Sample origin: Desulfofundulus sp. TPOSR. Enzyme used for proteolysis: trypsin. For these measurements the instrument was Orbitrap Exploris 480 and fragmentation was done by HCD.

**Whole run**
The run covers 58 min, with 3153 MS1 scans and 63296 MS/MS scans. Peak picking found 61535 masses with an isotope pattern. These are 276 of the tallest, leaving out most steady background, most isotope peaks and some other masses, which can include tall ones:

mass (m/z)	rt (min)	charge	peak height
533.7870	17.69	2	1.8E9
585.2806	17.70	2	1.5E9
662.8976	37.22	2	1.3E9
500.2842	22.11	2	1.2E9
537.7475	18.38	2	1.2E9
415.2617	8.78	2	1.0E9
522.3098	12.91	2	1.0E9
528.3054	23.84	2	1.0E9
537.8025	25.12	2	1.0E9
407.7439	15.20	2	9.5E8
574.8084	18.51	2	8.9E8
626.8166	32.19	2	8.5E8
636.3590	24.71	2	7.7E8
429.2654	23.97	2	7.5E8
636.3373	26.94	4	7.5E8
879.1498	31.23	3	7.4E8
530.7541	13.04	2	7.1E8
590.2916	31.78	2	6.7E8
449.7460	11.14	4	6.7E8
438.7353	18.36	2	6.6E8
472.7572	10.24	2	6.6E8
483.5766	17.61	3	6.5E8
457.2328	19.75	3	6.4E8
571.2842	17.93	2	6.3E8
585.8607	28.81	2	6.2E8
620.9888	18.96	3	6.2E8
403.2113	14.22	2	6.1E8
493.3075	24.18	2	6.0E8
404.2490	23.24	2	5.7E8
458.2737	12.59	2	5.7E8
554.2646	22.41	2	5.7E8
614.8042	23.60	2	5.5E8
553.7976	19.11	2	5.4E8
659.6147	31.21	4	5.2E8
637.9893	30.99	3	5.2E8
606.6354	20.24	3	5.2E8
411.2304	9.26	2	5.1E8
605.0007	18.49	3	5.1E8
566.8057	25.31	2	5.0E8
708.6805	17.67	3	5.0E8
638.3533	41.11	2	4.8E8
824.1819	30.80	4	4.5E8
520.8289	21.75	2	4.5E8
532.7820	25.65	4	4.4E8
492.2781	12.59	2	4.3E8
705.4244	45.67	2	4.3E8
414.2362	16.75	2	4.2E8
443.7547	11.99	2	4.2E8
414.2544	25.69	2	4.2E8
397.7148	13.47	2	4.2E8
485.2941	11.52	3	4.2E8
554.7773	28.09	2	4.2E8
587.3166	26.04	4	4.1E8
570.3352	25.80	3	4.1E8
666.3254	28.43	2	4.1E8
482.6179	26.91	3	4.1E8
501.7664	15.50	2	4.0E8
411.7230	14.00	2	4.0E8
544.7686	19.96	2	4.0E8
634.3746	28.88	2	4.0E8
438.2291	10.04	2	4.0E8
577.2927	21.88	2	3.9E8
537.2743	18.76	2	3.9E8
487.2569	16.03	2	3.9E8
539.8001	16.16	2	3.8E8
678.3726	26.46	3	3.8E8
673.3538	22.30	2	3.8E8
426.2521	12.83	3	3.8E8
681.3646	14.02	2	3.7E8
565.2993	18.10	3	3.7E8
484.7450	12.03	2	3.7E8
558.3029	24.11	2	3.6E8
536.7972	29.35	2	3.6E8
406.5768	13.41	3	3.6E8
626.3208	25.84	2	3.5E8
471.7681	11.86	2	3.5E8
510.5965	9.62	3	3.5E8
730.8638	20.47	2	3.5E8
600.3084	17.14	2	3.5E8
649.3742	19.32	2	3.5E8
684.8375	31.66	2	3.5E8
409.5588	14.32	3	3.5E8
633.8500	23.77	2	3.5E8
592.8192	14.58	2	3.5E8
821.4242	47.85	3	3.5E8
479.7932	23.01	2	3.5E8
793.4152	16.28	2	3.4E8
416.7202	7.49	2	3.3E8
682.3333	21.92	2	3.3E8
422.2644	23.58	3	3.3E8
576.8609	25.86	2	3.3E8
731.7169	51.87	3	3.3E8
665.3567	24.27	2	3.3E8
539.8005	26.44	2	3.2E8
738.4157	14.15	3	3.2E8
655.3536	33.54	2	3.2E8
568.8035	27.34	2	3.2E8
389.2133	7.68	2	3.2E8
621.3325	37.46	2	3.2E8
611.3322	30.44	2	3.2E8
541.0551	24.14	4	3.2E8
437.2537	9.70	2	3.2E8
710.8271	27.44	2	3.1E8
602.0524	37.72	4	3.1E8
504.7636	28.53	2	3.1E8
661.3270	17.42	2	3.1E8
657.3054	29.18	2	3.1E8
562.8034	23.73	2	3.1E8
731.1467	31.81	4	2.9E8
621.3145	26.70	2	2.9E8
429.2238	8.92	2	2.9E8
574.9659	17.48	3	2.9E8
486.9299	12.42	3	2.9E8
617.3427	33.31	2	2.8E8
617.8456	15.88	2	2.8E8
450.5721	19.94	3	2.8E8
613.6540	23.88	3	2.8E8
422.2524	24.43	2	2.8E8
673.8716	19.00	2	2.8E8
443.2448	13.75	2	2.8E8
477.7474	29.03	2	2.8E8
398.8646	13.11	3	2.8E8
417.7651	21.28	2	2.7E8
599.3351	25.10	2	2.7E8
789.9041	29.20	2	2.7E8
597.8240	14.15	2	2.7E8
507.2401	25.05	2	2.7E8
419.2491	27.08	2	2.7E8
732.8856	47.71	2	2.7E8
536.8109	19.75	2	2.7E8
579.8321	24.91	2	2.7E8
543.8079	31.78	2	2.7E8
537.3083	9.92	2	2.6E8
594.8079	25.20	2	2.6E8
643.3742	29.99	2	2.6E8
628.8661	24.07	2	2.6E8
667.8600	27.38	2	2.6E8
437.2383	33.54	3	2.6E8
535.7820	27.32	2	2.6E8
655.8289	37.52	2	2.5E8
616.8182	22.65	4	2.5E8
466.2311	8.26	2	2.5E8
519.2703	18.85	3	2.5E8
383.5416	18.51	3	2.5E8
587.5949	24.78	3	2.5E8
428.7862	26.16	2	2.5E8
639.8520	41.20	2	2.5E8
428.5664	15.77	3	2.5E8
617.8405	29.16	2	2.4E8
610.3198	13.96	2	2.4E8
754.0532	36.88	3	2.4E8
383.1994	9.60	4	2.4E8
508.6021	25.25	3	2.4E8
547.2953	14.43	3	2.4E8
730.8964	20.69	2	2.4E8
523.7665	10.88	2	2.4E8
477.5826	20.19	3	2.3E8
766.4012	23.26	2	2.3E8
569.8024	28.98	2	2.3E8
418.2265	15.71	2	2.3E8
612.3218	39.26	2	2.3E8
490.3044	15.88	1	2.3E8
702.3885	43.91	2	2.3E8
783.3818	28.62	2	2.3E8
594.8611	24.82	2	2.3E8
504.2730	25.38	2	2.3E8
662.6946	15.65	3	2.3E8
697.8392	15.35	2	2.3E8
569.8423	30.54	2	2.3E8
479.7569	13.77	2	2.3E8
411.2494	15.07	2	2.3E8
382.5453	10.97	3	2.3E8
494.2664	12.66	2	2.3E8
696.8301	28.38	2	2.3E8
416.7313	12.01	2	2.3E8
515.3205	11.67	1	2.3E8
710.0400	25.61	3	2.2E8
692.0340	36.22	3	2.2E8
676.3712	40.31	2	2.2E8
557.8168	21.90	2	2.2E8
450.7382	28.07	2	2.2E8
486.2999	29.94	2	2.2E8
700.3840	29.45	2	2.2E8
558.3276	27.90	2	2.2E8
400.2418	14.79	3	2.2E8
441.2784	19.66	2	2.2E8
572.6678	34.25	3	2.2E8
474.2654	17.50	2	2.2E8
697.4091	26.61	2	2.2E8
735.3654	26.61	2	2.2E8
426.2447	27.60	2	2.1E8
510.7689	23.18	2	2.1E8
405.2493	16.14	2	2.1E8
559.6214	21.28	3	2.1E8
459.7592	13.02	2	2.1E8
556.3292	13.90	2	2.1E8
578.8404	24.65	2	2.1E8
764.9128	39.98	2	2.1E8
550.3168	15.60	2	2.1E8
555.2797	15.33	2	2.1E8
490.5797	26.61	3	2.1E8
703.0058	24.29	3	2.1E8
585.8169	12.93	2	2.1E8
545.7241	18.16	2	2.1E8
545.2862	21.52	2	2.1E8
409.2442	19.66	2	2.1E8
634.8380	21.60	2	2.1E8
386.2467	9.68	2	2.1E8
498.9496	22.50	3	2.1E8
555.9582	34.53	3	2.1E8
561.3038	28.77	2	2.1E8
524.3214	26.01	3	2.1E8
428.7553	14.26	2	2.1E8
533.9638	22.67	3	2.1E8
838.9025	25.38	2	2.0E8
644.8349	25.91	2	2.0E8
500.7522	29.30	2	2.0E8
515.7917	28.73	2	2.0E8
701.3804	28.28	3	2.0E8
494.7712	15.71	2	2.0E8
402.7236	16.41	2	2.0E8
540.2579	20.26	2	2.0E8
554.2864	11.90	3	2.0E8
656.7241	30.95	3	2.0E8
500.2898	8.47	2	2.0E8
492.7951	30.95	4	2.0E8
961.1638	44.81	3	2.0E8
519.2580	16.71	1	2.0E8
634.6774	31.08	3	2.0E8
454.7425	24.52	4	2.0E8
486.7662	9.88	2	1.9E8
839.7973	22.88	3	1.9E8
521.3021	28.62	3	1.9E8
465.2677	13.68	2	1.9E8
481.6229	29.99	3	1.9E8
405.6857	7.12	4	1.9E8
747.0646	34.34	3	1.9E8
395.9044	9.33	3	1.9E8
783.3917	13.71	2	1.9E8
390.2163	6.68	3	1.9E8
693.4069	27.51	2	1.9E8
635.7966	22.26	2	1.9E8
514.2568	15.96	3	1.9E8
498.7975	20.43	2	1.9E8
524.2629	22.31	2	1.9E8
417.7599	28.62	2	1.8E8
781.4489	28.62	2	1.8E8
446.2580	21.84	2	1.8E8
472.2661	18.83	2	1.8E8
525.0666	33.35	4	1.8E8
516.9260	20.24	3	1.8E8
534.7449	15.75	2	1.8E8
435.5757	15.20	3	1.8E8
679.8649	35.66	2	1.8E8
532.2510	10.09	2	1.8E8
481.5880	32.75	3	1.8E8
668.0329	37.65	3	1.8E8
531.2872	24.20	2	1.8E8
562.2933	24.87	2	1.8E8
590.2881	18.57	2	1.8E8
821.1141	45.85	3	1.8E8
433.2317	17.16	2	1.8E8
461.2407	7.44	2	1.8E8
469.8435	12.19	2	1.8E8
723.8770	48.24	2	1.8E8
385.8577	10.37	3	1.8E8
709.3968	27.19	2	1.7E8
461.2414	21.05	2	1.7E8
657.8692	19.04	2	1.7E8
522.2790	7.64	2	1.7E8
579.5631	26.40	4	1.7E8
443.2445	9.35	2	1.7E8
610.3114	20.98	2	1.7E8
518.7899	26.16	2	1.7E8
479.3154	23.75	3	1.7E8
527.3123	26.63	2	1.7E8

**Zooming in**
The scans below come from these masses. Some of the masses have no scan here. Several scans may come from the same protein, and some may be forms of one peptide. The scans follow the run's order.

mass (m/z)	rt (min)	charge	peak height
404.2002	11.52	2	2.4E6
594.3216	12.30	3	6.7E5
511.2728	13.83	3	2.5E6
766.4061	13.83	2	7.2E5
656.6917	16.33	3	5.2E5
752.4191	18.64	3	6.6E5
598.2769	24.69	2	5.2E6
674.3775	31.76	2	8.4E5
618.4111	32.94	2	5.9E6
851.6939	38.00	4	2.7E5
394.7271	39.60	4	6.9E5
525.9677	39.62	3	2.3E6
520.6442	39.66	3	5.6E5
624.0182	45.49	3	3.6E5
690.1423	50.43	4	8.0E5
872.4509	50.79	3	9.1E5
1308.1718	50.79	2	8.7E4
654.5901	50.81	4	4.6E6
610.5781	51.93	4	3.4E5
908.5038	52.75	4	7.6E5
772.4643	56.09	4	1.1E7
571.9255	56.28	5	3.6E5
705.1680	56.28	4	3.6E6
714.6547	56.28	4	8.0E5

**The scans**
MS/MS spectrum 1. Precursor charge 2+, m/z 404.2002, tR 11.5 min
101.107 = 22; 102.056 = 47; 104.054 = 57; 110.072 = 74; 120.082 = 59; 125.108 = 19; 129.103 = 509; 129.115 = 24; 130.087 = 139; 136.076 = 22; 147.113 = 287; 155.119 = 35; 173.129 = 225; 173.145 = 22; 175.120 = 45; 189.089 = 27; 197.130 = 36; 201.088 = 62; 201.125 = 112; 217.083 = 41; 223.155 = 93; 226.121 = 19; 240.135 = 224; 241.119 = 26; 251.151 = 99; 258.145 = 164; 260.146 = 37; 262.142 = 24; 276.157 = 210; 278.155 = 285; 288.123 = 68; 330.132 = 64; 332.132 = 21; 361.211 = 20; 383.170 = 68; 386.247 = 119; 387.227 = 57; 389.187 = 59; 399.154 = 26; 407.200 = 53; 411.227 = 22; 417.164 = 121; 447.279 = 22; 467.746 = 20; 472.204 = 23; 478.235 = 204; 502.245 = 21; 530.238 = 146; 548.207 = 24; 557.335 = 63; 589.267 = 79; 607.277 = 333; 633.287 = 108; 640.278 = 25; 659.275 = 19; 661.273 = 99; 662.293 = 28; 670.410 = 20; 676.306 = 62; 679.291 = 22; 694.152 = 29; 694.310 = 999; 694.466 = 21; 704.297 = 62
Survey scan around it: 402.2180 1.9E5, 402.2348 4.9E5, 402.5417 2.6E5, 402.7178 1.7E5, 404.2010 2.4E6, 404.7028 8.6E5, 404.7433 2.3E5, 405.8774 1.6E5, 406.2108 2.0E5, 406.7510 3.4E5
Peptide call: ISEAMEK
Confidence: near certain
Other candidates: none close
Source protein: Chaperonin GroEL (groEL, A0A1M6E6S5, Desulfofundulus thermosubterraneus)
Assignments: 147.113 -> y_1; 276.157 -> y_2; 407.200 -> y_3; 478.235 -> y_4; 607.277 -> y_5; 694.310 -> y_6; 201.125 -> b_2; 129.103 -> y_1-18; 130.087 -> y_1-17; 258.145 -> y_2-18; 389.187 -> y_3-18; 589.267 -> y_5-18; 676.306 -> y_6-18; 173.129 -> a_2; 189.089 -> internal-SE-28; 201.088 -> internal-EA; 217.083 -> internal-SE; 288.123 -> internal-SEA; 101.107 -> immonium K; 102.056 -> immonium E; 104.054 -> immonium M

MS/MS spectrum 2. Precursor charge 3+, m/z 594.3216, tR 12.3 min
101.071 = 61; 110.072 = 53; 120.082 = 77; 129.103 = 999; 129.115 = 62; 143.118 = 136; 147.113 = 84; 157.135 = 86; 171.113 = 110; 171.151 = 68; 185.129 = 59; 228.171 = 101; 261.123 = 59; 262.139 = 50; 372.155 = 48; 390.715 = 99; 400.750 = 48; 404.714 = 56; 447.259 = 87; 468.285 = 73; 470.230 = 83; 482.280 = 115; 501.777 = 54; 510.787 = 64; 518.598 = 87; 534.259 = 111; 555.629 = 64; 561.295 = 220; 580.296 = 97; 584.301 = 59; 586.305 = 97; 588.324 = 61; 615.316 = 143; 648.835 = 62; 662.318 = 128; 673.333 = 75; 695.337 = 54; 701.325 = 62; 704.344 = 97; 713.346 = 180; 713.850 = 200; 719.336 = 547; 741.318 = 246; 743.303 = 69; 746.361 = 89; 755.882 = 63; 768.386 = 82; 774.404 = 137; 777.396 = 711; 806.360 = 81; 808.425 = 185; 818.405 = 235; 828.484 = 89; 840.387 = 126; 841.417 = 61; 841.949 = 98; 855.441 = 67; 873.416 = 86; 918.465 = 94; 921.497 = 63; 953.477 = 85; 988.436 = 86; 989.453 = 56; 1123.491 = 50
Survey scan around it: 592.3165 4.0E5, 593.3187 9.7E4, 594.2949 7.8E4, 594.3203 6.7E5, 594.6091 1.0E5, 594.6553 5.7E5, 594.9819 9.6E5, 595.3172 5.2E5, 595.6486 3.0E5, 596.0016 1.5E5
Peptide call: unassigned

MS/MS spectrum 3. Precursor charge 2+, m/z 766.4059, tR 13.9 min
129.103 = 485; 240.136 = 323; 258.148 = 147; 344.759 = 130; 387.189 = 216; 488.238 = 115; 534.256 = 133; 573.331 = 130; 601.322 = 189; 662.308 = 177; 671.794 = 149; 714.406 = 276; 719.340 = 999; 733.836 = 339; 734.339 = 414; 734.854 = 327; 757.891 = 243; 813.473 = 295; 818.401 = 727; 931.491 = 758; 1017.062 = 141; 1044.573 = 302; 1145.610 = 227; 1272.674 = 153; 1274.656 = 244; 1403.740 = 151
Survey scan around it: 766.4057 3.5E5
Peptide call: KEETIIVGGAGSQDK
Confidence: near certain
Other candidates: none close
Source protein: Chaperonin GroEL (groEL, A0A1M6E6S5, Desulfofundulus thermosubterraneus)
Assignments: 534.256 -> y_5; 662.308 -> y_7; 719.340 -> y_8; 818.401 -> y_9; 931.491 -> y_10; 1044.573 -> y_11; 1145.610 -> y_12; 1274.656 -> y_13; 258.148 -> b_2; 387.189 -> b_3; 488.238 -> b_4; 601.322 -> b_5; 714.406 -> b_6; 813.473 -> b_7; 129.103 -> y_1-18; 240.136 -> b_2-18; 757.891 -> parent-17(2+)

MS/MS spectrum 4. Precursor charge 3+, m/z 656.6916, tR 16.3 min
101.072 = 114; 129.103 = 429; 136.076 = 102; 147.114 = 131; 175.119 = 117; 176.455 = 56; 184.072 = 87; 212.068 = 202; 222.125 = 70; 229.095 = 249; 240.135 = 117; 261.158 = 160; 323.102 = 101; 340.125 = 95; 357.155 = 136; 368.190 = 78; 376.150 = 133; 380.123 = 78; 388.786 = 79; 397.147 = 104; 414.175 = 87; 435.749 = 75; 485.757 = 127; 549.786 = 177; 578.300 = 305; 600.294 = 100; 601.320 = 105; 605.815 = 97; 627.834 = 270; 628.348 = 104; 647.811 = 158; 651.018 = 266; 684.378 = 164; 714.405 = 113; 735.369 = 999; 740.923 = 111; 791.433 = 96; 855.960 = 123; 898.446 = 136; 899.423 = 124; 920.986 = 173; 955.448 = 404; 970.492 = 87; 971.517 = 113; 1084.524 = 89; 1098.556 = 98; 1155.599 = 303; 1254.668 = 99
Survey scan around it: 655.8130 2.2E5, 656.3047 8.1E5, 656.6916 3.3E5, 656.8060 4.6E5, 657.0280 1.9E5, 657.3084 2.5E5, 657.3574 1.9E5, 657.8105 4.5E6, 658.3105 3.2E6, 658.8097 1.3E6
Peptide call: KEETIIVGGAGSQD(-18.01)KINAR
Confidence: toss-up
Other candidates: KEETIIVGGAGS(-18.01)QDKINAR [toss-up]
Localization is not certain.
Source protein: Chaperonin GroEL (groEL, A0A1M6E6S5, Desulfofundulus thermosubterraneus)
Assignments (top candidate): 175.119 -> y_1; 970.492 -> y_9; 485.757 -> y_9(2+); 1098.556 -> y_11; 549.786 -> y_11(2+); 1155.599 -> y_12; 578.300 -> y_12(2+); 1254.668 -> y_13; 627.834 -> y_13(2+); 684.378 -> y_14(2+); 740.923 -> y_15(2+); 791.433 -> y_16(2+); 855.960 -> y_17(2+); 601.320 -> b_5; 714.405 -> b_6; 435.749 -> b_8(2+); 240.135 -> b_2-18; 651.018 -> parent-17(3+); 101.072 -> immonium Q

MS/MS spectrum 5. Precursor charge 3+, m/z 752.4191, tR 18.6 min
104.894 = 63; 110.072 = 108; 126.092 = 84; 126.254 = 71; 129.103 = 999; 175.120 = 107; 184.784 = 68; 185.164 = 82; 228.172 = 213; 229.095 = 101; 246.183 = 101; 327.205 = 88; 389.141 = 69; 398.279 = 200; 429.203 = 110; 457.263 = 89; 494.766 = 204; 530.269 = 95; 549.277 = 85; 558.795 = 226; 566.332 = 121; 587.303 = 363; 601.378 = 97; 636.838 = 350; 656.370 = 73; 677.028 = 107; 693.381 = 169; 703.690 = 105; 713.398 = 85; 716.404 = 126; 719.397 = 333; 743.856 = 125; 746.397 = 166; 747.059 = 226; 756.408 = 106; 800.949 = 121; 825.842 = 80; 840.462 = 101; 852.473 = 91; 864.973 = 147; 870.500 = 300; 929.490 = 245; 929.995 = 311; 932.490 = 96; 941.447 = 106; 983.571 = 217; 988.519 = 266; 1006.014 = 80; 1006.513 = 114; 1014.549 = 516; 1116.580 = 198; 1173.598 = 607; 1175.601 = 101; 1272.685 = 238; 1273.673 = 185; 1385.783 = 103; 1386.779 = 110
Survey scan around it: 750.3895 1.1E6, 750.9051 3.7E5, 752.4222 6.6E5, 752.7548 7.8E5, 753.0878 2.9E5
Peptide call: VKK(+42.01)EETIIVGGAGSQDKINAR
Confidence: near certain
Other candidates: none close
Source protein: Chaperonin GroEL (groEL, A0A1M6E6S5, Desulfofundulus thermosubterraneus)
Assignments: 175.120 -> y_1; 601.378 -> y_5; 716.404 -> y_6; 988.519 -> y_9; 494.766 -> y_9(2+); 1116.580 -> y_11; 558.795 -> y_11(2+); 1173.598 -> y_12; 587.303 -> y_12(2+); 1272.685 -> y_13; 636.838 -> y_13(2+); 693.381 -> y_14(2+); 864.973 -> y_17(2+); 929.490 -> y_18(2+); 1014.549 -> y_19(2+); 719.397 -> y_20(3+); 228.172 -> b_2; 398.279 -> b_3; 656.370 -> b_5; 870.500 -> b_7; 983.571 -> b_8; 1006.014 -> y_19-17(2+); 852.473 -> b_7-18; 327.205 -> internal-IVGG; 429.203 -> internal-K(+42.01)EE; 126.092 -> immonium K(ac)-17; 929.995 -> y_18(2+)+i; 1006.513 -> y_19-17(2+)+i

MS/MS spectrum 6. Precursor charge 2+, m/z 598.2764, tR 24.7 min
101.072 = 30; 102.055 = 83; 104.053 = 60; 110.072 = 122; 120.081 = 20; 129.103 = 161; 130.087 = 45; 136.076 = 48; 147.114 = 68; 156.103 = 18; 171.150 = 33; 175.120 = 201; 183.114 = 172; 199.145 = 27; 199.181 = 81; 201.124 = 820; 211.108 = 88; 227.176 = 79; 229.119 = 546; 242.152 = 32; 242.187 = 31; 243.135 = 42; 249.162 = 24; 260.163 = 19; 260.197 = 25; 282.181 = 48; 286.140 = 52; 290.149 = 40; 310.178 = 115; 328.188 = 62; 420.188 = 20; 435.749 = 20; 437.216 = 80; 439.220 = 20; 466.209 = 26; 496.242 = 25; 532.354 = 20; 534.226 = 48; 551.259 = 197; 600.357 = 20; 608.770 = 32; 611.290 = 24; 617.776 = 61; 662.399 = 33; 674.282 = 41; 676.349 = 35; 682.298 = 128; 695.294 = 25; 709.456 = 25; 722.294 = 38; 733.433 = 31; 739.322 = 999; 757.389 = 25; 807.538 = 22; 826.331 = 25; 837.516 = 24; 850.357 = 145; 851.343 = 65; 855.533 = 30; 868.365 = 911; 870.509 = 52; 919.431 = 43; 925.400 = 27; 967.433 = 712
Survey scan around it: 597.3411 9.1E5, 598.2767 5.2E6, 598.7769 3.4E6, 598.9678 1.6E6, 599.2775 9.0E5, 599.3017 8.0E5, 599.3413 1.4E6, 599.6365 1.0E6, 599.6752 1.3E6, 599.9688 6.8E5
Peptide call: EVVEGMNFDR
Confidence: near certain
Other candidates: none close
Source protein: Chaperonin GroEL (groEL, A0A1M6E6S5, Desulfofundulus thermosubterraneus)
Assignments: 175.120 -> y_1; 290.149 -> y_2; 437.216 -> y_3; 551.259 -> y_4; 682.298 -> y_5; 739.322 -> y_6; 868.365 -> y_7; 967.433 -> y_8; 229.119 -> b_2; 328.188 -> b_3; 420.188 -> y_3-17; 722.294 -> y_6-17; 850.357 -> y_7-18; 851.343 -> y_7-17; 211.108 -> b_2-18; 310.178 -> b_3-18; 439.220 -> b_4-18; 496.242 -> b_5-18; 102.055 -> a_1; 201.124 -> a_2; 171.150 -> internal-VV-28; 199.145 -> internal-VV; 286.140 -> internal-VEG; 104.053 -> immonium M; 120.081 -> immonium F

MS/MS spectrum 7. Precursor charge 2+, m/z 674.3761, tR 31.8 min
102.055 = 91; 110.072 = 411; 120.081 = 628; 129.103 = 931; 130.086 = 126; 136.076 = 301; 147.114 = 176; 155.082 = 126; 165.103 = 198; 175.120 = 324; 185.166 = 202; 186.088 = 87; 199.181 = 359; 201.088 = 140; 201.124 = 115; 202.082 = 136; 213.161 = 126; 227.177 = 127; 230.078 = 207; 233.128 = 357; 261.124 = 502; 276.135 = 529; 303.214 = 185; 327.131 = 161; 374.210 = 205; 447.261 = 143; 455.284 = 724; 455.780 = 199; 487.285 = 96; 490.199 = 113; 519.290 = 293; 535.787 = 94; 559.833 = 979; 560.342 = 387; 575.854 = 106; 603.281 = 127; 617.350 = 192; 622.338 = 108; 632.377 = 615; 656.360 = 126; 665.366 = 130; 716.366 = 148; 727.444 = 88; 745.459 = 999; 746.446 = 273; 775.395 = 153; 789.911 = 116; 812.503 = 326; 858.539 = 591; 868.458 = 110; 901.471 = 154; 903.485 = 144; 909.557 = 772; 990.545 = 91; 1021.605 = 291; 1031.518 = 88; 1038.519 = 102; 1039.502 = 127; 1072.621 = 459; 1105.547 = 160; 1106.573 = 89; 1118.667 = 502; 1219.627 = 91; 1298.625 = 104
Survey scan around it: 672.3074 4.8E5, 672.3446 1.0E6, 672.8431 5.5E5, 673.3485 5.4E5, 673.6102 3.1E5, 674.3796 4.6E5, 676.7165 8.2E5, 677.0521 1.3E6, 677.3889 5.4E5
Peptide call: NDPYILITDRK
Confidence: very likely
Other candidates: none close
Source protein: Chaperonin GroEL (groEL, A0A1M6E6S5, Desulfofundulus thermosubterraneus)
Assignments: 147.114 -> y_1; 303.214 -> y_2; 519.290 -> y_4; 632.377 -> y_5; 745.459 -> y_6; 858.539 -> y_7; 1021.605 -> y_8; 1118.667 -> y_9; 559.833 -> y_9(2+); 617.350 -> y_10(2+); 230.078 -> b_2; 327.131 -> b_3; 490.199 -> b_4; 603.281 -> b_5; 716.366 -> b_6; 129.103 -> y_1-18; 130.086 -> y_1-17; 727.444 -> y_6-18; 202.082 -> a_2; 665.366 -> parent-18(2+); 374.210 -> internal-PYI; 136.076 -> immonium Y

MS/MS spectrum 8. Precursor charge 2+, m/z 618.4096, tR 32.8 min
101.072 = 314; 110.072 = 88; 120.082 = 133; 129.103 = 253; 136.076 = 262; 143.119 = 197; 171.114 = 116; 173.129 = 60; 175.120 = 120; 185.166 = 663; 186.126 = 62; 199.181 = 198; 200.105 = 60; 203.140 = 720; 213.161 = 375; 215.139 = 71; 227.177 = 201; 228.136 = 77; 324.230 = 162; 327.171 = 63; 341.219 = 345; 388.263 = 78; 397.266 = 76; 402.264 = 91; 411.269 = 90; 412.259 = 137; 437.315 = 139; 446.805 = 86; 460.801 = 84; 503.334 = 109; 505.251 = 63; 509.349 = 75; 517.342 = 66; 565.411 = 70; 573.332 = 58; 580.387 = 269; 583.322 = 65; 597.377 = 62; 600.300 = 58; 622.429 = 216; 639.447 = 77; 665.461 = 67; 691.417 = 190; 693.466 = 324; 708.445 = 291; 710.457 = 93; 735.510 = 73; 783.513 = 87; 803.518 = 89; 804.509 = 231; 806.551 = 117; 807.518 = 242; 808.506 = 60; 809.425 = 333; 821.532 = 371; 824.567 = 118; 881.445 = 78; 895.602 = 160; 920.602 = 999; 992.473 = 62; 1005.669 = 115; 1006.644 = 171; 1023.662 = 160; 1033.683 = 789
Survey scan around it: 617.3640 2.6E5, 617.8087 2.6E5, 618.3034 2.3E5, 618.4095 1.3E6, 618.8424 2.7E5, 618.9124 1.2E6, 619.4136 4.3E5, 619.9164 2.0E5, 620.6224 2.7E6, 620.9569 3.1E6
Peptide call: IVQAGKPLLIIA
Confidence: near certain
Other candidates: none close
Source protein: Chaperonin GroEL (groEL, A0A1M6E6S5, Desulfofundulus thermosubterraneus)
Assignments: 203.140 -> y_2; 639.447 -> y_6; 824.567 -> y_8; 895.602 -> y_9; 1023.662 -> y_10; 213.161 -> b_2; 341.219 -> b_3; 412.259 -> b_4; 597.377 -> b_6; 807.518 -> b_8; 920.602 -> b_9; 460.801 -> b_9(2+); 1033.683 -> b_10; 517.342 -> b_10(2+); 1006.644 -> y_10-17; 185.166 -> a_2; 186.126 -> internal-GK; 199.181 -> internal-LL-28; 200.105 -> internal-QA; 227.177 -> internal-LL; 228.136 -> internal-VQ; 324.230 -> internal-PLL; 437.315 -> internal-PLLI; 101.072 -> immonium Q

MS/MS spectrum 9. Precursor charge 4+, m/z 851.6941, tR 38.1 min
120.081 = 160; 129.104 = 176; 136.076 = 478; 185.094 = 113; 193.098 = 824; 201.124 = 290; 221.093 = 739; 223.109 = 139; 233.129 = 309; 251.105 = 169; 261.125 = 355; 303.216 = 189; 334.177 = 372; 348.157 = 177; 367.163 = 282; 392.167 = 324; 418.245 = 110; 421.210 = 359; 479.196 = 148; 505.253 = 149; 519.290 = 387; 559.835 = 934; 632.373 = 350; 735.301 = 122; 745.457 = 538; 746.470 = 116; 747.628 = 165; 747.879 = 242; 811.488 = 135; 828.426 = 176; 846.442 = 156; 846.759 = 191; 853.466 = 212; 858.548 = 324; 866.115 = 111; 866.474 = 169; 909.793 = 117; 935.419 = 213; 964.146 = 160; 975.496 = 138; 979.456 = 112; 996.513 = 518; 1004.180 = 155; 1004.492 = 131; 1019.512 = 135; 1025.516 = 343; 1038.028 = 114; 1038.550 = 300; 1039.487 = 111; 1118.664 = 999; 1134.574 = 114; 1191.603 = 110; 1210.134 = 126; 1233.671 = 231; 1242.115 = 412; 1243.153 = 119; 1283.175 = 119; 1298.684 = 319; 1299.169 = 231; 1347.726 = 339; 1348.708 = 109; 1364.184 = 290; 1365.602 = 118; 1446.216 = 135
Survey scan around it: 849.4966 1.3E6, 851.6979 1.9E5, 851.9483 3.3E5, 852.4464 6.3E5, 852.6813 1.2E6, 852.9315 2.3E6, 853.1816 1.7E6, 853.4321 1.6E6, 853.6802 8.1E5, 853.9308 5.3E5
Relative to scan 7, the neutral mass is about 2056.01 Da heavier. Shared peaks include scan 7's y_2, y_4, y_5, y_6, y_7, y_9 and y_9(2+).
Peptide call: GYISPYMITDTEKMEAILNDPYILITDRK
Confidence: very likely
Other candidates: none close
Source protein: Chaperonin GroEL (groEL, A0A1M6E6S5, Desulfofundulus thermosubterraneus)
Assignments: 303.216 -> y_2; 418.245 -> y_3; 519.290 -> y_4; 632.373 -> y_5; 745.457 -> y_6; 858.548 -> y_7; 1118.664 -> y_9; 559.835 -> y_9(2+); 1233.671 -> y_10; 1347.726 -> y_11; 221.093 -> b_2; 334.177 -> b_3; 421.210 -> b_4; 129.104 -> y_1-18; 193.098 -> a_2; 185.094 -> internal-SP; 201.124 -> internal-IS; 233.129 -> internal-PY-28; 261.125 -> internal-PY; 348.157 -> internal-SPY; 392.167 -> internal-PYM; 479.196 -> internal-SPYM; 505.253 -> internal-PYMI; 136.076 -> immonium Y

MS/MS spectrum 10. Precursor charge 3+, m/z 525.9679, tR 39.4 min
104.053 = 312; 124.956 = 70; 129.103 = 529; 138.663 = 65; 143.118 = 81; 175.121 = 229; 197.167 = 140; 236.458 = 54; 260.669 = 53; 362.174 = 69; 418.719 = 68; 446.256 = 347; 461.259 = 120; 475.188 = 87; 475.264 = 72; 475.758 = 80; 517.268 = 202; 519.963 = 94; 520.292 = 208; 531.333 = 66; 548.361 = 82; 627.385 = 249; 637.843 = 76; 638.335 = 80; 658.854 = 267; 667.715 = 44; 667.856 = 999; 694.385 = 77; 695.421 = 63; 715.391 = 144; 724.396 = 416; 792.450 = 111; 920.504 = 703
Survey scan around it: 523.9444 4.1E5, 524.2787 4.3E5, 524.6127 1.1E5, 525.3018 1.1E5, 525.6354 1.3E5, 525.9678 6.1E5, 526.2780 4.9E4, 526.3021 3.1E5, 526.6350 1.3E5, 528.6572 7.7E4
Peptide call: KISAVADLLPILER + a calcium ion in place of two protons (+37.947 Da) (site open)
Confidence: toss-up
Other candidates: none close
Source protein: Chaperonin GroEL (groEL, A0A1M6E6S5, Desulfofundulus thermosubterraneus), if the peptide is right
Assignments: 175.121 -> y_1; 627.385 -> y_5; 667.856 -> y_12(2+); 724.396 -> y_13(2+); 362.174 -> b_7(2+); 418.719 -> b_8(2+); 475.264 -> b_9(2+); 658.854 -> y_12-18(2+); 715.391 -> y_13-18(2+); 519.963 -> parent-18(3+); 520.292 -> parent-17(3+)

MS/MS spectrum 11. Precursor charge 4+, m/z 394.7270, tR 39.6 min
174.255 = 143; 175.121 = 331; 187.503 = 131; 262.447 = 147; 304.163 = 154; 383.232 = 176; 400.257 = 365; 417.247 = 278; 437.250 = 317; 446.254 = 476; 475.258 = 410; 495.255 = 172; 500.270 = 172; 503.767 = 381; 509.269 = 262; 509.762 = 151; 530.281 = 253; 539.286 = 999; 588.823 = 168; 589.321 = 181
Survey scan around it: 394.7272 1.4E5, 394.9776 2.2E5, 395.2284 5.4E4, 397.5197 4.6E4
Peptide call: KISAVADLLPILER with a calcium ion in place of two protons (+37.947 Da) (unlocalised)
Confidence: very likely
Other candidates: none close
Source protein: Chaperonin GroEL (groEL, A0A1M6E6S5, Desulfofundulus thermosubterraneus)
Assignments: 175.121 -> y_1; 304.163 -> y_2; 417.247 -> y_3; 503.767 -> y_8(2+); 539.286 -> y_9(2+); 588.823 -> y_10(2+); 400.257 -> b_4; 475.258 -> b_9(2+); 495.255 -> y_8-17(2+); 530.281 -> y_9-18(2+); 383.232 -> b_4-17; 589.321 -> y_10(2+)+i

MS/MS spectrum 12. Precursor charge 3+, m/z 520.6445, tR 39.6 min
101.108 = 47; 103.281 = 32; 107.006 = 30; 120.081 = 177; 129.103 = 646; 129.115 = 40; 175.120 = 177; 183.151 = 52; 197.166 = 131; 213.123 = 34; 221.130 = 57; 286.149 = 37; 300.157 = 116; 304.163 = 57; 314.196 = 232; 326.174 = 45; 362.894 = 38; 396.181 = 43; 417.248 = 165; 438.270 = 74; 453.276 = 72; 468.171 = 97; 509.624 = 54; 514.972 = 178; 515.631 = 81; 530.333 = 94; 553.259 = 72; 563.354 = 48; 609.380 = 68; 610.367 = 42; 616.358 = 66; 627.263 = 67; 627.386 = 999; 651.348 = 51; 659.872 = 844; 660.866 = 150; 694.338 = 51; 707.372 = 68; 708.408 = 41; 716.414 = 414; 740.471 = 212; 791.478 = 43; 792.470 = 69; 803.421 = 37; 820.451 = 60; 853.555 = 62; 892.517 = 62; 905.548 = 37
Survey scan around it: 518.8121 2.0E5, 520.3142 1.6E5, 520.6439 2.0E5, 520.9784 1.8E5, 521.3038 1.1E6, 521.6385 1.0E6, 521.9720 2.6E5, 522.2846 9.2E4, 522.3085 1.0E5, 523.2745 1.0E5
Against scan 11, this peptide measures about 15.97 Da lighter. The peaks in common include scan 11's y_1, y_2 and y_3.
Peptide call: KISAVADLLPILER and a sodium ion in place of a proton (+21.982 Da), position not fixed by the fragments
Confidence: very likely
Other candidates: none close
Source protein: Chaperonin GroEL (groEL, A0A1M6E6S5, Desulfofundulus thermosubterraneus)
Assignments: 175.120 -> y_1; 304.163 -> y_2; 417.248 -> y_3; 530.333 -> y_4; 627.386 -> y_5; 314.196 -> y_5(2+); 740.471 -> y_6; 853.555 -> y_7; 616.358 -> y_11(2+); 659.872 -> y_12(2+); 716.414 -> y_13(2+); 707.372 -> b_7; 820.451 -> b_8; 286.149 -> y_2-18; 609.380 -> y_5-18; 101.108 -> a_1; 514.972 -> parent-17(3+); 453.276 -> internal-PILE; 129.115 -> immonium R

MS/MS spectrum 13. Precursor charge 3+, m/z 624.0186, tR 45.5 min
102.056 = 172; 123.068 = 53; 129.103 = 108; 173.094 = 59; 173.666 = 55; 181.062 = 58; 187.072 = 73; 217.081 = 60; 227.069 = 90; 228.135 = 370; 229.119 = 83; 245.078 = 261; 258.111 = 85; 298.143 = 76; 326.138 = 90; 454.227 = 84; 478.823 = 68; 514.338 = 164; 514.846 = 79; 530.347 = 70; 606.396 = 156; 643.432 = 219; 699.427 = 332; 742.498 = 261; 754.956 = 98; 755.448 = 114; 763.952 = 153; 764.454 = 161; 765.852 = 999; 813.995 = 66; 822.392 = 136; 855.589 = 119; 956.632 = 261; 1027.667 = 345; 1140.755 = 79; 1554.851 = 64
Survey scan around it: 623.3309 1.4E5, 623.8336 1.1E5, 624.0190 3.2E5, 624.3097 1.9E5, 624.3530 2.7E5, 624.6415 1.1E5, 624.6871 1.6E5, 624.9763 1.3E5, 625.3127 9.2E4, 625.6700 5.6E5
Peptide call: EDVEGEALATLVLNKLR
Confidence: near certain
Other candidates: none close
Source protein: Chaperonin GroEL (groEL, A0A1M6E6S5, Desulfofundulus thermosubterraneus)
Assignments: 530.347 -> y_4; 643.432 -> y_5; 742.498 -> y_6; 855.589 -> y_7; 956.632 -> y_8; 478.823 -> y_8(2+); 1027.667 -> y_9; 514.338 -> y_9(2+); 1140.755 -> y_10; 606.396 -> y_11(2+); 699.427 -> y_13(2+); 763.952 -> y_14(2+); 245.078 -> b_2; 754.956 -> y_14-18(2+); 755.448 -> y_14-17(2+); 227.069 -> b_2-18; 326.138 -> b_3-18; 102.056 -> a_1; 217.081 -> a_2; 173.094 -> internal-AT; 187.072 -> internal-EG; 228.135 -> internal-LN; 229.119 -> internal-VE; 258.111 -> internal-GEA; 764.454 -> y_14(2+)+i

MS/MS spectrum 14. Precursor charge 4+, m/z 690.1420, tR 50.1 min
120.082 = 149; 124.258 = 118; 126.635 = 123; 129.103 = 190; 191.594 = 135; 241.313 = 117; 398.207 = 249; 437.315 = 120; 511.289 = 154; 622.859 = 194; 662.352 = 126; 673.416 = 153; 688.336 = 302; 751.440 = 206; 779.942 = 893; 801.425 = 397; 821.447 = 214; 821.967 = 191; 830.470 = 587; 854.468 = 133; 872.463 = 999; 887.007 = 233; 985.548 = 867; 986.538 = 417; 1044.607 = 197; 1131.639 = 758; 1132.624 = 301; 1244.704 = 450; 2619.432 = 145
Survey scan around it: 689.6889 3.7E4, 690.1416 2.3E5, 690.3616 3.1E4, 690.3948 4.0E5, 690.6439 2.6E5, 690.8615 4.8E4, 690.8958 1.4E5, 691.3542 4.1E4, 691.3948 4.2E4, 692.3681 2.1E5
Peptide call: KAMLEDIAILTGGTVISEELGLKLDK
Confidence: very likely
Other candidates: none close
Source protein: Chaperonin GroEL (groEL, A0A1M6E6S5, Desulfofundulus thermosubterraneus)
Assignments: 673.416 -> y_6; 1044.607 -> y_9; 1131.639 -> y_10; 1244.704 -> y_11; 622.859 -> y_11(2+); 751.440 -> y_14(2+); 779.942 -> y_15(2+); 830.470 -> y_16(2+); 887.007 -> y_17(2+); 688.336 -> b_6; 801.425 -> b_7; 872.463 -> b_8; 985.548 -> b_9; 986.538 -> b_19(2+); 129.103 -> y_1-18; 821.447 -> y_16-18(2+); 821.967 -> y_16-17(2+); 854.468 -> b_8-18

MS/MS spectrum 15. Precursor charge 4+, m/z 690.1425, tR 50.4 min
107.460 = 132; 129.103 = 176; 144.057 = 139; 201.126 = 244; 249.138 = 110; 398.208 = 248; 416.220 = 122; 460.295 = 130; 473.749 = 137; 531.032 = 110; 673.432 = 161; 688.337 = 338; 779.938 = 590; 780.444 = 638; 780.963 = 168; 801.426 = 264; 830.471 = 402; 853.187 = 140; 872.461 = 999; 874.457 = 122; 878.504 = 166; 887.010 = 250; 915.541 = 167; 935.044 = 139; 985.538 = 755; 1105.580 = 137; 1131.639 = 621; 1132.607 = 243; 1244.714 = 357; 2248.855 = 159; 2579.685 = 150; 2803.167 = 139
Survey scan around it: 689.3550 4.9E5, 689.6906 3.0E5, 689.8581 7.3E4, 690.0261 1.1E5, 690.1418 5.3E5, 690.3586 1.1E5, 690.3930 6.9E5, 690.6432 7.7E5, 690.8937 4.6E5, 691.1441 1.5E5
The same precursor as scan 14 and at about the same time. The peaks in common include that scan's b_8, b_9, y_6, y_10, y_11, y_15(2+), y_16(2+) and y_17(2+).
Peptide call: KAMLEDIAILTGGTVISEELGLKLDK
Confidence: very likely
Other candidates: none close
Source protein: Chaperonin GroEL (groEL, A0A1M6E6S5, Desulfofundulus thermosubterraneus)
Assignments: 673.432 -> y_6; 915.541 -> y_8; 1131.639 -> y_10; 1244.714 -> y_11; 779.938 -> y_15(2+); 830.471 -> y_16(2+); 887.010 -> y_17(2+); 688.337 -> b_6; 801.426 -> b_7; 872.461 -> b_8; 985.538 -> b_9; 129.103 -> y_1-18; 878.504 -> y_17-17(2+); 935.044 -> y_18-17(2+); 201.126 -> internal-TV; 780.444 -> y_15(2+)+i

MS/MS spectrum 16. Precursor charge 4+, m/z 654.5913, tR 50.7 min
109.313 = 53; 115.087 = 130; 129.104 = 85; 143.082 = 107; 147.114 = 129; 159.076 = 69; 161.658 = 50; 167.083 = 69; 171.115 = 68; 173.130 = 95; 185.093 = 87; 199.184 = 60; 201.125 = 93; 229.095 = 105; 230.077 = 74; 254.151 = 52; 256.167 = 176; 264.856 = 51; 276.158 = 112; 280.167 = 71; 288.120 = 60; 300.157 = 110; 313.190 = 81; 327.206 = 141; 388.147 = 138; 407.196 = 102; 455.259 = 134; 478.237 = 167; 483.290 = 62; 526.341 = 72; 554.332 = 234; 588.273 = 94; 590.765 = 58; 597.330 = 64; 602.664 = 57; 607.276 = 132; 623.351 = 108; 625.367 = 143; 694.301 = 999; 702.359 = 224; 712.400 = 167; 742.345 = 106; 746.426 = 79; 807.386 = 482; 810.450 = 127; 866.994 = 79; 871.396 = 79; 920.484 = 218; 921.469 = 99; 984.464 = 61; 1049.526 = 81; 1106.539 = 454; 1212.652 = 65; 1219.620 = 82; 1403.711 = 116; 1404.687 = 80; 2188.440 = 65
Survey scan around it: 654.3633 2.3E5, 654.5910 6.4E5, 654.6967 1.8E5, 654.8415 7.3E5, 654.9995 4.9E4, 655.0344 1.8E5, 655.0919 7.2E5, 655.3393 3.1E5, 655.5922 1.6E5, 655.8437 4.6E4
Against scan 1, this peptide measures about 1807.95 Da heavier. The peaks in common include scan 1's y_1, y_2, y_3, y_4, y_5 and y_6.
Peptide call: AAIAQVASISANDPSIGELISEAMEK
Confidence: near certain
Other candidates: none close
Source protein: Chaperonin GroEL (groEL, A0A1M6E6S5, Desulfofundulus thermosubterraneus)
Assignments: 147.114 -> y_1; 276.158 -> y_2; 407.196 -> y_3; 478.237 -> y_4; 607.276 -> y_5; 694.301 -> y_6; 807.386 -> y_7; 920.484 -> y_8; 1049.526 -> y_9; 1106.539 -> y_10; 1219.620 -> y_11; 1403.711 -> y_13; 702.359 -> y_13(2+); 143.082 -> b_2; 256.167 -> b_3; 327.206 -> b_4; 455.259 -> b_5; 554.332 -> b_6; 625.367 -> b_7; 712.400 -> b_8; 129.104 -> y_1-18; 115.087 -> a_2; 159.076 -> internal-AS; 167.083 -> internal-PS-18; 171.115 -> internal-VA; 173.130 -> internal-SI-28; 185.093 -> internal-PS; 201.125 -> internal-SI; 230.077 -> internal-ND; 288.120 -> internal-SEA; 300.157 -> internal-IGE; 313.190 -> internal-IAQ; 388.147 -> internal-SAND

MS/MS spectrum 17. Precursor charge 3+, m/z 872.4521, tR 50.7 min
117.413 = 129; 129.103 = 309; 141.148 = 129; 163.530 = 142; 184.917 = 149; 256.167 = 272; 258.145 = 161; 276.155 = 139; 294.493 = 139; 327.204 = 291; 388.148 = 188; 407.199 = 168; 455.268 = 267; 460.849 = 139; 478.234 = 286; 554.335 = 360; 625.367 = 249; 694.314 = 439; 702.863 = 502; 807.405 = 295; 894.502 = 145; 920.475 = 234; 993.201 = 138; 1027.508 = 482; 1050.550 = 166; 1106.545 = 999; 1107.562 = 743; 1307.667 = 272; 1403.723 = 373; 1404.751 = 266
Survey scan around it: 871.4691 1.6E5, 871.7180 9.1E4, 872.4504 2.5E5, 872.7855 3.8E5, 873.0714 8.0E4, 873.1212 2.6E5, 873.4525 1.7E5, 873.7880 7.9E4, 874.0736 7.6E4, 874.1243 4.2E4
The same neutral mass as scan 16, at another charge and at about the same time. Recurring here: scan 16's y_2, y_3, y_4, y_6, y_7, y_8, y_10 and y_13.
Peptide call: AAIAQVASISANDPSIGELISEAMEK
Confidence: near certain
Other candidates: none close
Source protein: Chaperonin GroEL (groEL, A0A1M6E6S5, Desulfofundulus thermosubterraneus)
Assignments: 276.155 -> y_2; 407.199 -> y_3; 478.234 -> y_4; 694.314 -> y_6; 807.405 -> y_7; 920.475 -> y_8; 1106.545 -> y_10; 1403.723 -> y_13; 256.167 -> b_3; 327.204 -> b_4; 455.268 -> b_5; 554.335 -> b_6; 625.367 -> b_7; 129.103 -> y_1-18; 258.145 -> y_2-18; 894.502 -> b_10-18; 388.148 -> internal-SAND

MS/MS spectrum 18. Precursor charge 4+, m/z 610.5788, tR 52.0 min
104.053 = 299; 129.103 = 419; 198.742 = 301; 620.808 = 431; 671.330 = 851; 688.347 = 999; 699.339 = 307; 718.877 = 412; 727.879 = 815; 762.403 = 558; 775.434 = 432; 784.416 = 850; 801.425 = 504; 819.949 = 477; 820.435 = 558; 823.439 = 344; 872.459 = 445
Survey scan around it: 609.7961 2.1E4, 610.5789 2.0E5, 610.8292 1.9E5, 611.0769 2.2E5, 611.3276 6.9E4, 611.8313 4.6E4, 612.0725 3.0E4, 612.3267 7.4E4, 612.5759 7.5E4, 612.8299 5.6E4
Peptide call: KAMLEDIAILTGGTVISEELGLK, carrying a potassium ion in place of a proton (+37.956 Da) at an undetermined site
Confidence: toss-up
Other candidates: none close
Source protein: Chaperonin GroEL (groEL, A0A1M6E6S5, Desulfofundulus thermosubterraneus), if the peptide is right
Assignments: 620.808 -> y_12(2+); 671.330 -> y_13(2+); 727.879 -> y_14(2+); 784.416 -> y_15(2+); 819.949 -> y_16(2+); 688.347 -> b_6; 801.425 -> b_7; 872.459 -> b_8; 129.103 -> y_1-18; 718.877 -> y_14-18(2+); 104.053 -> immonium M

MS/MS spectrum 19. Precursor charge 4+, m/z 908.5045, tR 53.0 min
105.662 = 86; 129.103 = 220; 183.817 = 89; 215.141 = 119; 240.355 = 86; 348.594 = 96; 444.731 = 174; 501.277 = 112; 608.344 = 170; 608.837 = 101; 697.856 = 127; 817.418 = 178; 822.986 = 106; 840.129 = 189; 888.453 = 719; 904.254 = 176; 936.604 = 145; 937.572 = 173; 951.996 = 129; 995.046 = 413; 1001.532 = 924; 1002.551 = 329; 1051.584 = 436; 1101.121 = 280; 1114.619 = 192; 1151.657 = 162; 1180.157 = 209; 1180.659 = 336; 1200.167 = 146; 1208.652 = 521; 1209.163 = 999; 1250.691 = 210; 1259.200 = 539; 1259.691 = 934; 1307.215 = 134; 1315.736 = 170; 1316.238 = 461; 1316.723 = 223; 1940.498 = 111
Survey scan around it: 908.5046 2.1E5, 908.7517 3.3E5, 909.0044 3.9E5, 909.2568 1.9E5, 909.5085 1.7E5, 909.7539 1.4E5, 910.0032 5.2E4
Peptide call: KAM(+15.99)LEDIAILTGGTVISEELGLKLDKATIDMLGR
Confidence: very likely
Other candidates: none close
Source protein: Chaperonin GroEL (groEL, A0A1M6E6S5, Desulfofundulus thermosubterraneus)
Assignments: 995.046 -> y_18(2+); 1051.584 -> y_19(2+); 1101.121 -> y_20(2+); 1151.657 -> y_21(2+); 1180.157 -> y_22(2+); 1208.652 -> y_23(2+); 1259.200 -> y_24(2+); 1315.736 -> y_25(2+); 817.418 -> b_7; 888.453 -> b_8; 444.731 -> b_8(2+); 1001.532 -> b_9; 501.277 -> b_9(2+); 1114.619 -> b_10; 608.344 -> b_11(2+); 1200.167 -> b_23(2+); 1250.691 -> y_24-17(2+); 1307.215 -> y_25-17(2+); 904.254 -> parent-17(4+); 215.141 -> internal-LT; 1180.659 -> y_22(2+)+i; 1209.163 -> y_23(2+)+i; 1259.691 -> y_24(2+)+i; 1316.238 -> y_25(2+)+i

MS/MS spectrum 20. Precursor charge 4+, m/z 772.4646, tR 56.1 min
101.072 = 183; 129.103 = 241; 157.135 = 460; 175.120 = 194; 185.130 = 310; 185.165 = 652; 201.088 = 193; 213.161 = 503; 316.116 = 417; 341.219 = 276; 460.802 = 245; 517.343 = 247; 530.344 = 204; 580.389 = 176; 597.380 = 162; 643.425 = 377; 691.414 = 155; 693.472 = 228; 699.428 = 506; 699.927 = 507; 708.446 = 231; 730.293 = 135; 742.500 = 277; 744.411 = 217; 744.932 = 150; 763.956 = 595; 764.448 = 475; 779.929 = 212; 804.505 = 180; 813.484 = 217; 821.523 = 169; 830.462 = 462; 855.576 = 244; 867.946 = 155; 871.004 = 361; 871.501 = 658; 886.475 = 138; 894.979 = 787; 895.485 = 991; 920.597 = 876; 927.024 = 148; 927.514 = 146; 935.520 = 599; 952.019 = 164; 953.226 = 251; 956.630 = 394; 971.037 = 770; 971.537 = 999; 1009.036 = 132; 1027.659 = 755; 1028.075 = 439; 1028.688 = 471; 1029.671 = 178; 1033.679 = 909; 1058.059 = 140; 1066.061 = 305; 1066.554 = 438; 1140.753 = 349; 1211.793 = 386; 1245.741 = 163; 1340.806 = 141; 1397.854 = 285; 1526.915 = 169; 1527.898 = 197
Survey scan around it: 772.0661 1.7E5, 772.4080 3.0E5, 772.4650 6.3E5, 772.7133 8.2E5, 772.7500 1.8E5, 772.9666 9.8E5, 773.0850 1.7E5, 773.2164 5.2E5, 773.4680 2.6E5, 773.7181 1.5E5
Against scan 13, this peptide measures about 1216.80 Da heavier. Recurring here: scan 13's y_5, y_6, y_7, y_8, y_9, y_10, y_13(2+) and y_14(2+).
Peptide call: IVQAGKPLLIIAEDVEGEALATLVLNKLR
Confidence: near certain
Other candidates: none close
Source protein: Chaperonin GroEL (groEL, A0A1M6E6S5, Desulfofundulus thermosubterraneus)
Assignments: 175.120 -> y_1; 530.344 -> y_4; 643.425 -> y_5; 742.500 -> y_6; 855.576 -> y_7; 956.630 -> y_8; 1027.659 -> y_9; 1140.753 -> y_10; 1211.793 -> y_11; 1340.806 -> y_12; 1397.854 -> y_13; 699.428 -> y_13(2+); 1526.915 -> y_14; 763.956 -> y_14(2+); 813.484 -> y_15(2+); 871.004 -> y_16(2+); 935.520 -> y_17(2+); 971.037 -> y_18(2+); 1245.741 -> y_23(2+); 213.161 -> b_2; 341.219 -> b_3; 597.380 -> b_6; 920.597 -> b_9; 460.802 -> b_9(2+); 1033.679 -> b_10; 517.343 -> b_10(2+); 185.165 -> a_2; 157.135 -> internal-IA-28; 185.130 -> internal-IA; 201.088 -> internal-AE; 316.116 -> internal-AED; 101.072 -> immonium Q; 699.927 -> y_13(2+)+i; 871.501 -> y_16(2+)+i; 971.537 -> y_18(2+)+i

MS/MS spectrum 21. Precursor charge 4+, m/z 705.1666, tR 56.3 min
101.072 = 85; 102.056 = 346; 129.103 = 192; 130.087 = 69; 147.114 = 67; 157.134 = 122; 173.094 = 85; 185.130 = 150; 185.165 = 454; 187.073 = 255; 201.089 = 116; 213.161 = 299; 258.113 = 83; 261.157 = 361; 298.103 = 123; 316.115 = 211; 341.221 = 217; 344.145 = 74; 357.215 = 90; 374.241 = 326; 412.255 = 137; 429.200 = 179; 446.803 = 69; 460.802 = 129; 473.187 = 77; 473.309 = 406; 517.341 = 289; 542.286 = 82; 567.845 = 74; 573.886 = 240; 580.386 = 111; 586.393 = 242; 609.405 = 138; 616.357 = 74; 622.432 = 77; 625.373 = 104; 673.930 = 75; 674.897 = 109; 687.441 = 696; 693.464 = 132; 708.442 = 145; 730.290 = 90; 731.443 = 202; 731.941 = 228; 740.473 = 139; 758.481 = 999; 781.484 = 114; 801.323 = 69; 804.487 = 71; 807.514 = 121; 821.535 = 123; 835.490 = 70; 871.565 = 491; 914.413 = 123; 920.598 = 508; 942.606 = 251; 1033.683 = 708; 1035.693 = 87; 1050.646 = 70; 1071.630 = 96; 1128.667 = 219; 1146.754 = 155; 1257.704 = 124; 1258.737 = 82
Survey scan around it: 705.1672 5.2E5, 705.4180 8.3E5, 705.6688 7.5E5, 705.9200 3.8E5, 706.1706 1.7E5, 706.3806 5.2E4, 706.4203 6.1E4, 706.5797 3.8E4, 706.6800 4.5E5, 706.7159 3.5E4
Against scan 20, this peptide measures about 269.19 Da lighter. Shared peaks include that scan's b_2, b_3, b_9, b_9(2+), b_10 and b_10(2+). Shifted by that mass: scan 20's y_4 to 261.157 (y_2 here), y_5 to 374.241 (y_3 here), y_6 to 473.309 (y_4 here), y_7 to 586.393 (y_5 here), y_8 to 687.441 (y_6 here).
Peptide call: IVQAGKPLLIIAEDVEGEALATLVLNK
Confidence: near certain
Other candidates: none close
Source protein: Chaperonin GroEL (groEL, A0A1M6E6S5, Desulfofundulus thermosubterraneus)
Assignments: 147.114 -> y_1; 261.157 -> y_2; 374.241 -> y_3; 473.309 -> y_4; 586.393 -> y_5; 687.441 -> y_6; 758.481 -> y_7; 871.565 -> y_8; 942.606 -> y_9; 1071.630 -> y_10; 1128.667 -> y_11; 1257.704 -> y_12; 213.161 -> b_2; 341.221 -> b_3; 412.255 -> b_4; 807.514 -> b_8; 920.598 -> b_9; 460.802 -> b_9(2+); 1033.683 -> b_10; 517.341 -> b_10(2+); 1146.754 -> b_11; 573.886 -> b_11(2+); 609.405 -> b_12(2+); 673.930 -> b_13(2+); 731.443 -> b_14(2+); 129.103 -> y_1-18; 130.087 -> y_1-17; 357.215 -> y_3-17; 740.473 -> y_7-18; 185.165 -> a_2; 157.134 -> internal-IA-28; 173.094 -> internal-AT; 185.130 -> internal-IA; 187.073 -> internal-EG; 201.089 -> internal-AE; 298.103 -> internal-AED-18; 316.115 -> internal-AED; 344.145 -> internal-EDV; 429.200 -> internal-IAED; 473.187 -> internal-EDVE; 101.072 -> immonium Q; 102.056 -> immonium E; 731.941 -> b_14(2+)+i

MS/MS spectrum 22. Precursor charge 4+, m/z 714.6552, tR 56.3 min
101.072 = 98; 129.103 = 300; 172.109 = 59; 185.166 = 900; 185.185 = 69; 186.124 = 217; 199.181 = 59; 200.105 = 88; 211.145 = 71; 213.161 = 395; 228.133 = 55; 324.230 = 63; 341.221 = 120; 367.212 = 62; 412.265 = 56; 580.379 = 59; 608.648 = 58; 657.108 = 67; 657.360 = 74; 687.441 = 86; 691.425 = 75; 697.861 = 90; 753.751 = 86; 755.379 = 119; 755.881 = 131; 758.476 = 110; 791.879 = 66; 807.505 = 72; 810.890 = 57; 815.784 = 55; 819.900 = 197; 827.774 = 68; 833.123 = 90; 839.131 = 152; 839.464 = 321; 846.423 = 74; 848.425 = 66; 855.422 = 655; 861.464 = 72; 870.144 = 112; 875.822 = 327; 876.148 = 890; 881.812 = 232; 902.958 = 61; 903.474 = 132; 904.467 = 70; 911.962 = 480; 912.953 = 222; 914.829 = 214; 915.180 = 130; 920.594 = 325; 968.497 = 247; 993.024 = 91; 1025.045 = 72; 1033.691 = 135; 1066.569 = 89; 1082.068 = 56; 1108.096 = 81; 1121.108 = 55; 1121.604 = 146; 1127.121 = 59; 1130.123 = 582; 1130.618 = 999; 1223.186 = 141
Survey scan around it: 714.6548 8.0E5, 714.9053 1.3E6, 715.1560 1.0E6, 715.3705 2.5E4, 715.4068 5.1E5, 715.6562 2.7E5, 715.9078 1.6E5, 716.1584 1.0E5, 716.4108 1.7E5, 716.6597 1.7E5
Compared with scan 21, this peptide measures about 37.95 Da heavier. The peaks in common include that scan's b_2, b_3, b_8, b_9, b_10, y_6 and y_7.
Peptide call: IVQAGKPLLIIAEDVEGEALATLVLNK with a calcium ion in place of two protons (+37.947 Da) (unlocalised)
Confidence: very likely
Other candidates: none close
Source protein: Chaperonin GroEL (groEL, A0A1M6E6S5, Desulfofundulus thermosubterraneus)
Assignments: 687.441 -> y_6; 758.476 -> y_7; 697.861 -> y_13(2+); 755.379 -> y_14(2+); 819.900 -> y_15(2+); 855.422 -> y_16(2+); 911.962 -> y_17(2+); 968.497 -> y_18(2+); 1025.045 -> y_19(2+); 1130.123 -> y_21(2+); 839.131 -> y_24(3+); 881.812 -> y_25(3+); 914.829 -> y_26(3+); 213.161 -> b_2; 341.221 -> b_3; 807.505 -> b_8; 920.594 -> b_9; 1033.691 -> b_10; 993.024 -> b_19(2+); 129.103 -> y_1-18; 810.890 -> y_15-18(2+); 846.423 -> y_16-18(2+); 902.958 -> y_17-18(2+); 1121.108 -> y_21-18(2+); 1121.604 -> y_21-17(2+); 185.166 -> a_2; 172.109 -> internal-QA-28; 186.124 -> internal-GK; 200.105 -> internal-QA; 211.145 -> internal-PL; 228.133 -> internal-VQ; 324.230 -> internal-PLL; 101.072 -> immonium Q; 755.881 -> y_14(2+)+i; 839.464 -> y_24(3+)+i; 1130.618 -> y_21(2+)+i

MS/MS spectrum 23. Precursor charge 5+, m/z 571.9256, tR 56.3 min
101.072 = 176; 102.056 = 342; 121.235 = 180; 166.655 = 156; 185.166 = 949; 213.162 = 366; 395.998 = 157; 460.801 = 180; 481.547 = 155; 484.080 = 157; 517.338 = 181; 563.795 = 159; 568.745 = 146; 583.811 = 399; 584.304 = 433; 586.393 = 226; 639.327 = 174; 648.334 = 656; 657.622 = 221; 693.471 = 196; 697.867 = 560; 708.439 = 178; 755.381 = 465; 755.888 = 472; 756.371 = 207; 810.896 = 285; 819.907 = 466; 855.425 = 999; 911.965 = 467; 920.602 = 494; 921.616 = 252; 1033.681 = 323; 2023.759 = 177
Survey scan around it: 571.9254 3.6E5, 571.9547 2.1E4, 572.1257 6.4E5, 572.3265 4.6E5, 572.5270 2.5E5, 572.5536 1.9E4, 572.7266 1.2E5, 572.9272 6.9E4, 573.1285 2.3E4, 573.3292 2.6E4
Peptide call: IVQAGKPLLIIAEDVEGEALATLVLNK, carrying a calcium ion in place of two protons (+37.947 Da) at an undetermined site
Confidence: toss-up
Other candidates: none close
Source protein: Chaperonin GroEL (groEL, A0A1M6E6S5, Desulfofundulus thermosubterraneus), if the peptide is right
Assignments: 586.393 -> y_5; 583.811 -> y_11(2+); 648.334 -> y_12(2+); 697.867 -> y_13(2+); 755.381 -> y_14(2+); 819.907 -> y_15(2+); 855.425 -> y_16(2+); 911.965 -> y_17(2+); 213.162 -> b_2; 920.602 -> b_9; 460.801 -> b_9(2+); 1033.681 -> b_10; 517.338 -> b_10(2+); 639.327 -> y_12-18(2+); 810.896 -> y_15-18(2+); 185.166 -> a_2; 101.072 -> immonium Q; 102.056 -> immonium E; 755.888 -> y_14(2+)+i

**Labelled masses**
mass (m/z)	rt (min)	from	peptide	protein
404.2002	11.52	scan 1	ISEAMEK	groEL
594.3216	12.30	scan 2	unassigned	-
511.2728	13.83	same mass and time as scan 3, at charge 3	KEETIIVGGAGSQDK	groEL
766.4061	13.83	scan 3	KEETIIVGGAGSQDK	groEL
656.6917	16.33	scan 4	KEETIIVGGAGSQD(-18.01)KINAR (site uncertain)	groEL
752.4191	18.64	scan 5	VKK(+42.01)EETIIVGGAGSQDKINAR	groEL
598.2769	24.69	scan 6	EVVEGMNFDR	groEL
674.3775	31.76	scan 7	NDPYILITDRK	groEL
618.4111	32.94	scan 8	IVQAGKPLLIIA	groEL
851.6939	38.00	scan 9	GYISPYMITDTEKMEAILNDPYILITDRK	groEL
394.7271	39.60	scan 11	KISAVADLLPILER with a calcium ion in place of two protons (+37.947 Da); the site is not settled	groEL
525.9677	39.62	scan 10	KISAVADLLPILER, carrying a calcium ion in place of two protons (+37.947 Da) at an undetermined site (only a guess)	groEL, if the peptide is right
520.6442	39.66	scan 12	KISAVADLLPILER and a sodium ion in place of a proton (+21.982 Da), position not fixed by the fragments	groEL
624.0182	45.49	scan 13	EDVEGEALATLVLNKLR	groEL
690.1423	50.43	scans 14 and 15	KAMLEDIAILTGGTVISEELGLKLDK	groEL
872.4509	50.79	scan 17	AAIAQVASISANDPSIGELISEAMEK	groEL
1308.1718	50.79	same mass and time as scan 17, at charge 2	AAIAQVASISANDPSIGELISEAMEK	groEL
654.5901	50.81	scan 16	AAIAQVASISANDPSIGELISEAMEK	groEL
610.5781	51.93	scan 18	KAMLEDIAILTGGTVISEELGLK, carrying a potassium ion in place of a proton (+37.956 Da) at an undetermined site (only a guess)	groEL, if the peptide is right
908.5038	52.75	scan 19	KAM(+15.99)LEDIAILTGGTVISEELGLKLDKATIDMLGR	groEL
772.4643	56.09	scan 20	IVQAGKPLLIIAEDVEGEALATLVLNKLR	groEL
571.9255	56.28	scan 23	IVQAGKPLLIIAEDVEGEALATLVLNK and a calcium ion in place of two protons (+37.947 Da), position not fixed by the fragments (only a guess)	groEL, if the peptide is right
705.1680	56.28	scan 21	IVQAGKPLLIIAEDVEGEALATLVLNK	groEL
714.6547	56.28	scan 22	IVQAGKPLLIIAEDVEGEALATLVLNK plus a calcium ion in place of two protons (+37.947 Da), site not determined	groEL

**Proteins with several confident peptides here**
- Scans 1, 3, 4, 5, 6, 7, 8, 9, 11, 12, 13, 14, 15, 16, 17, 19, 20, 21 and 22: 15 peptides of Chaperonin GroEL (groEL, A0A1M6E6S5, Desulfofundulus thermosubterraneus). These scans cover residues 142-167, 187-267, 285-318 and 324-344 of its 539 residues. Scans 10, 18 and 23 may belong here too.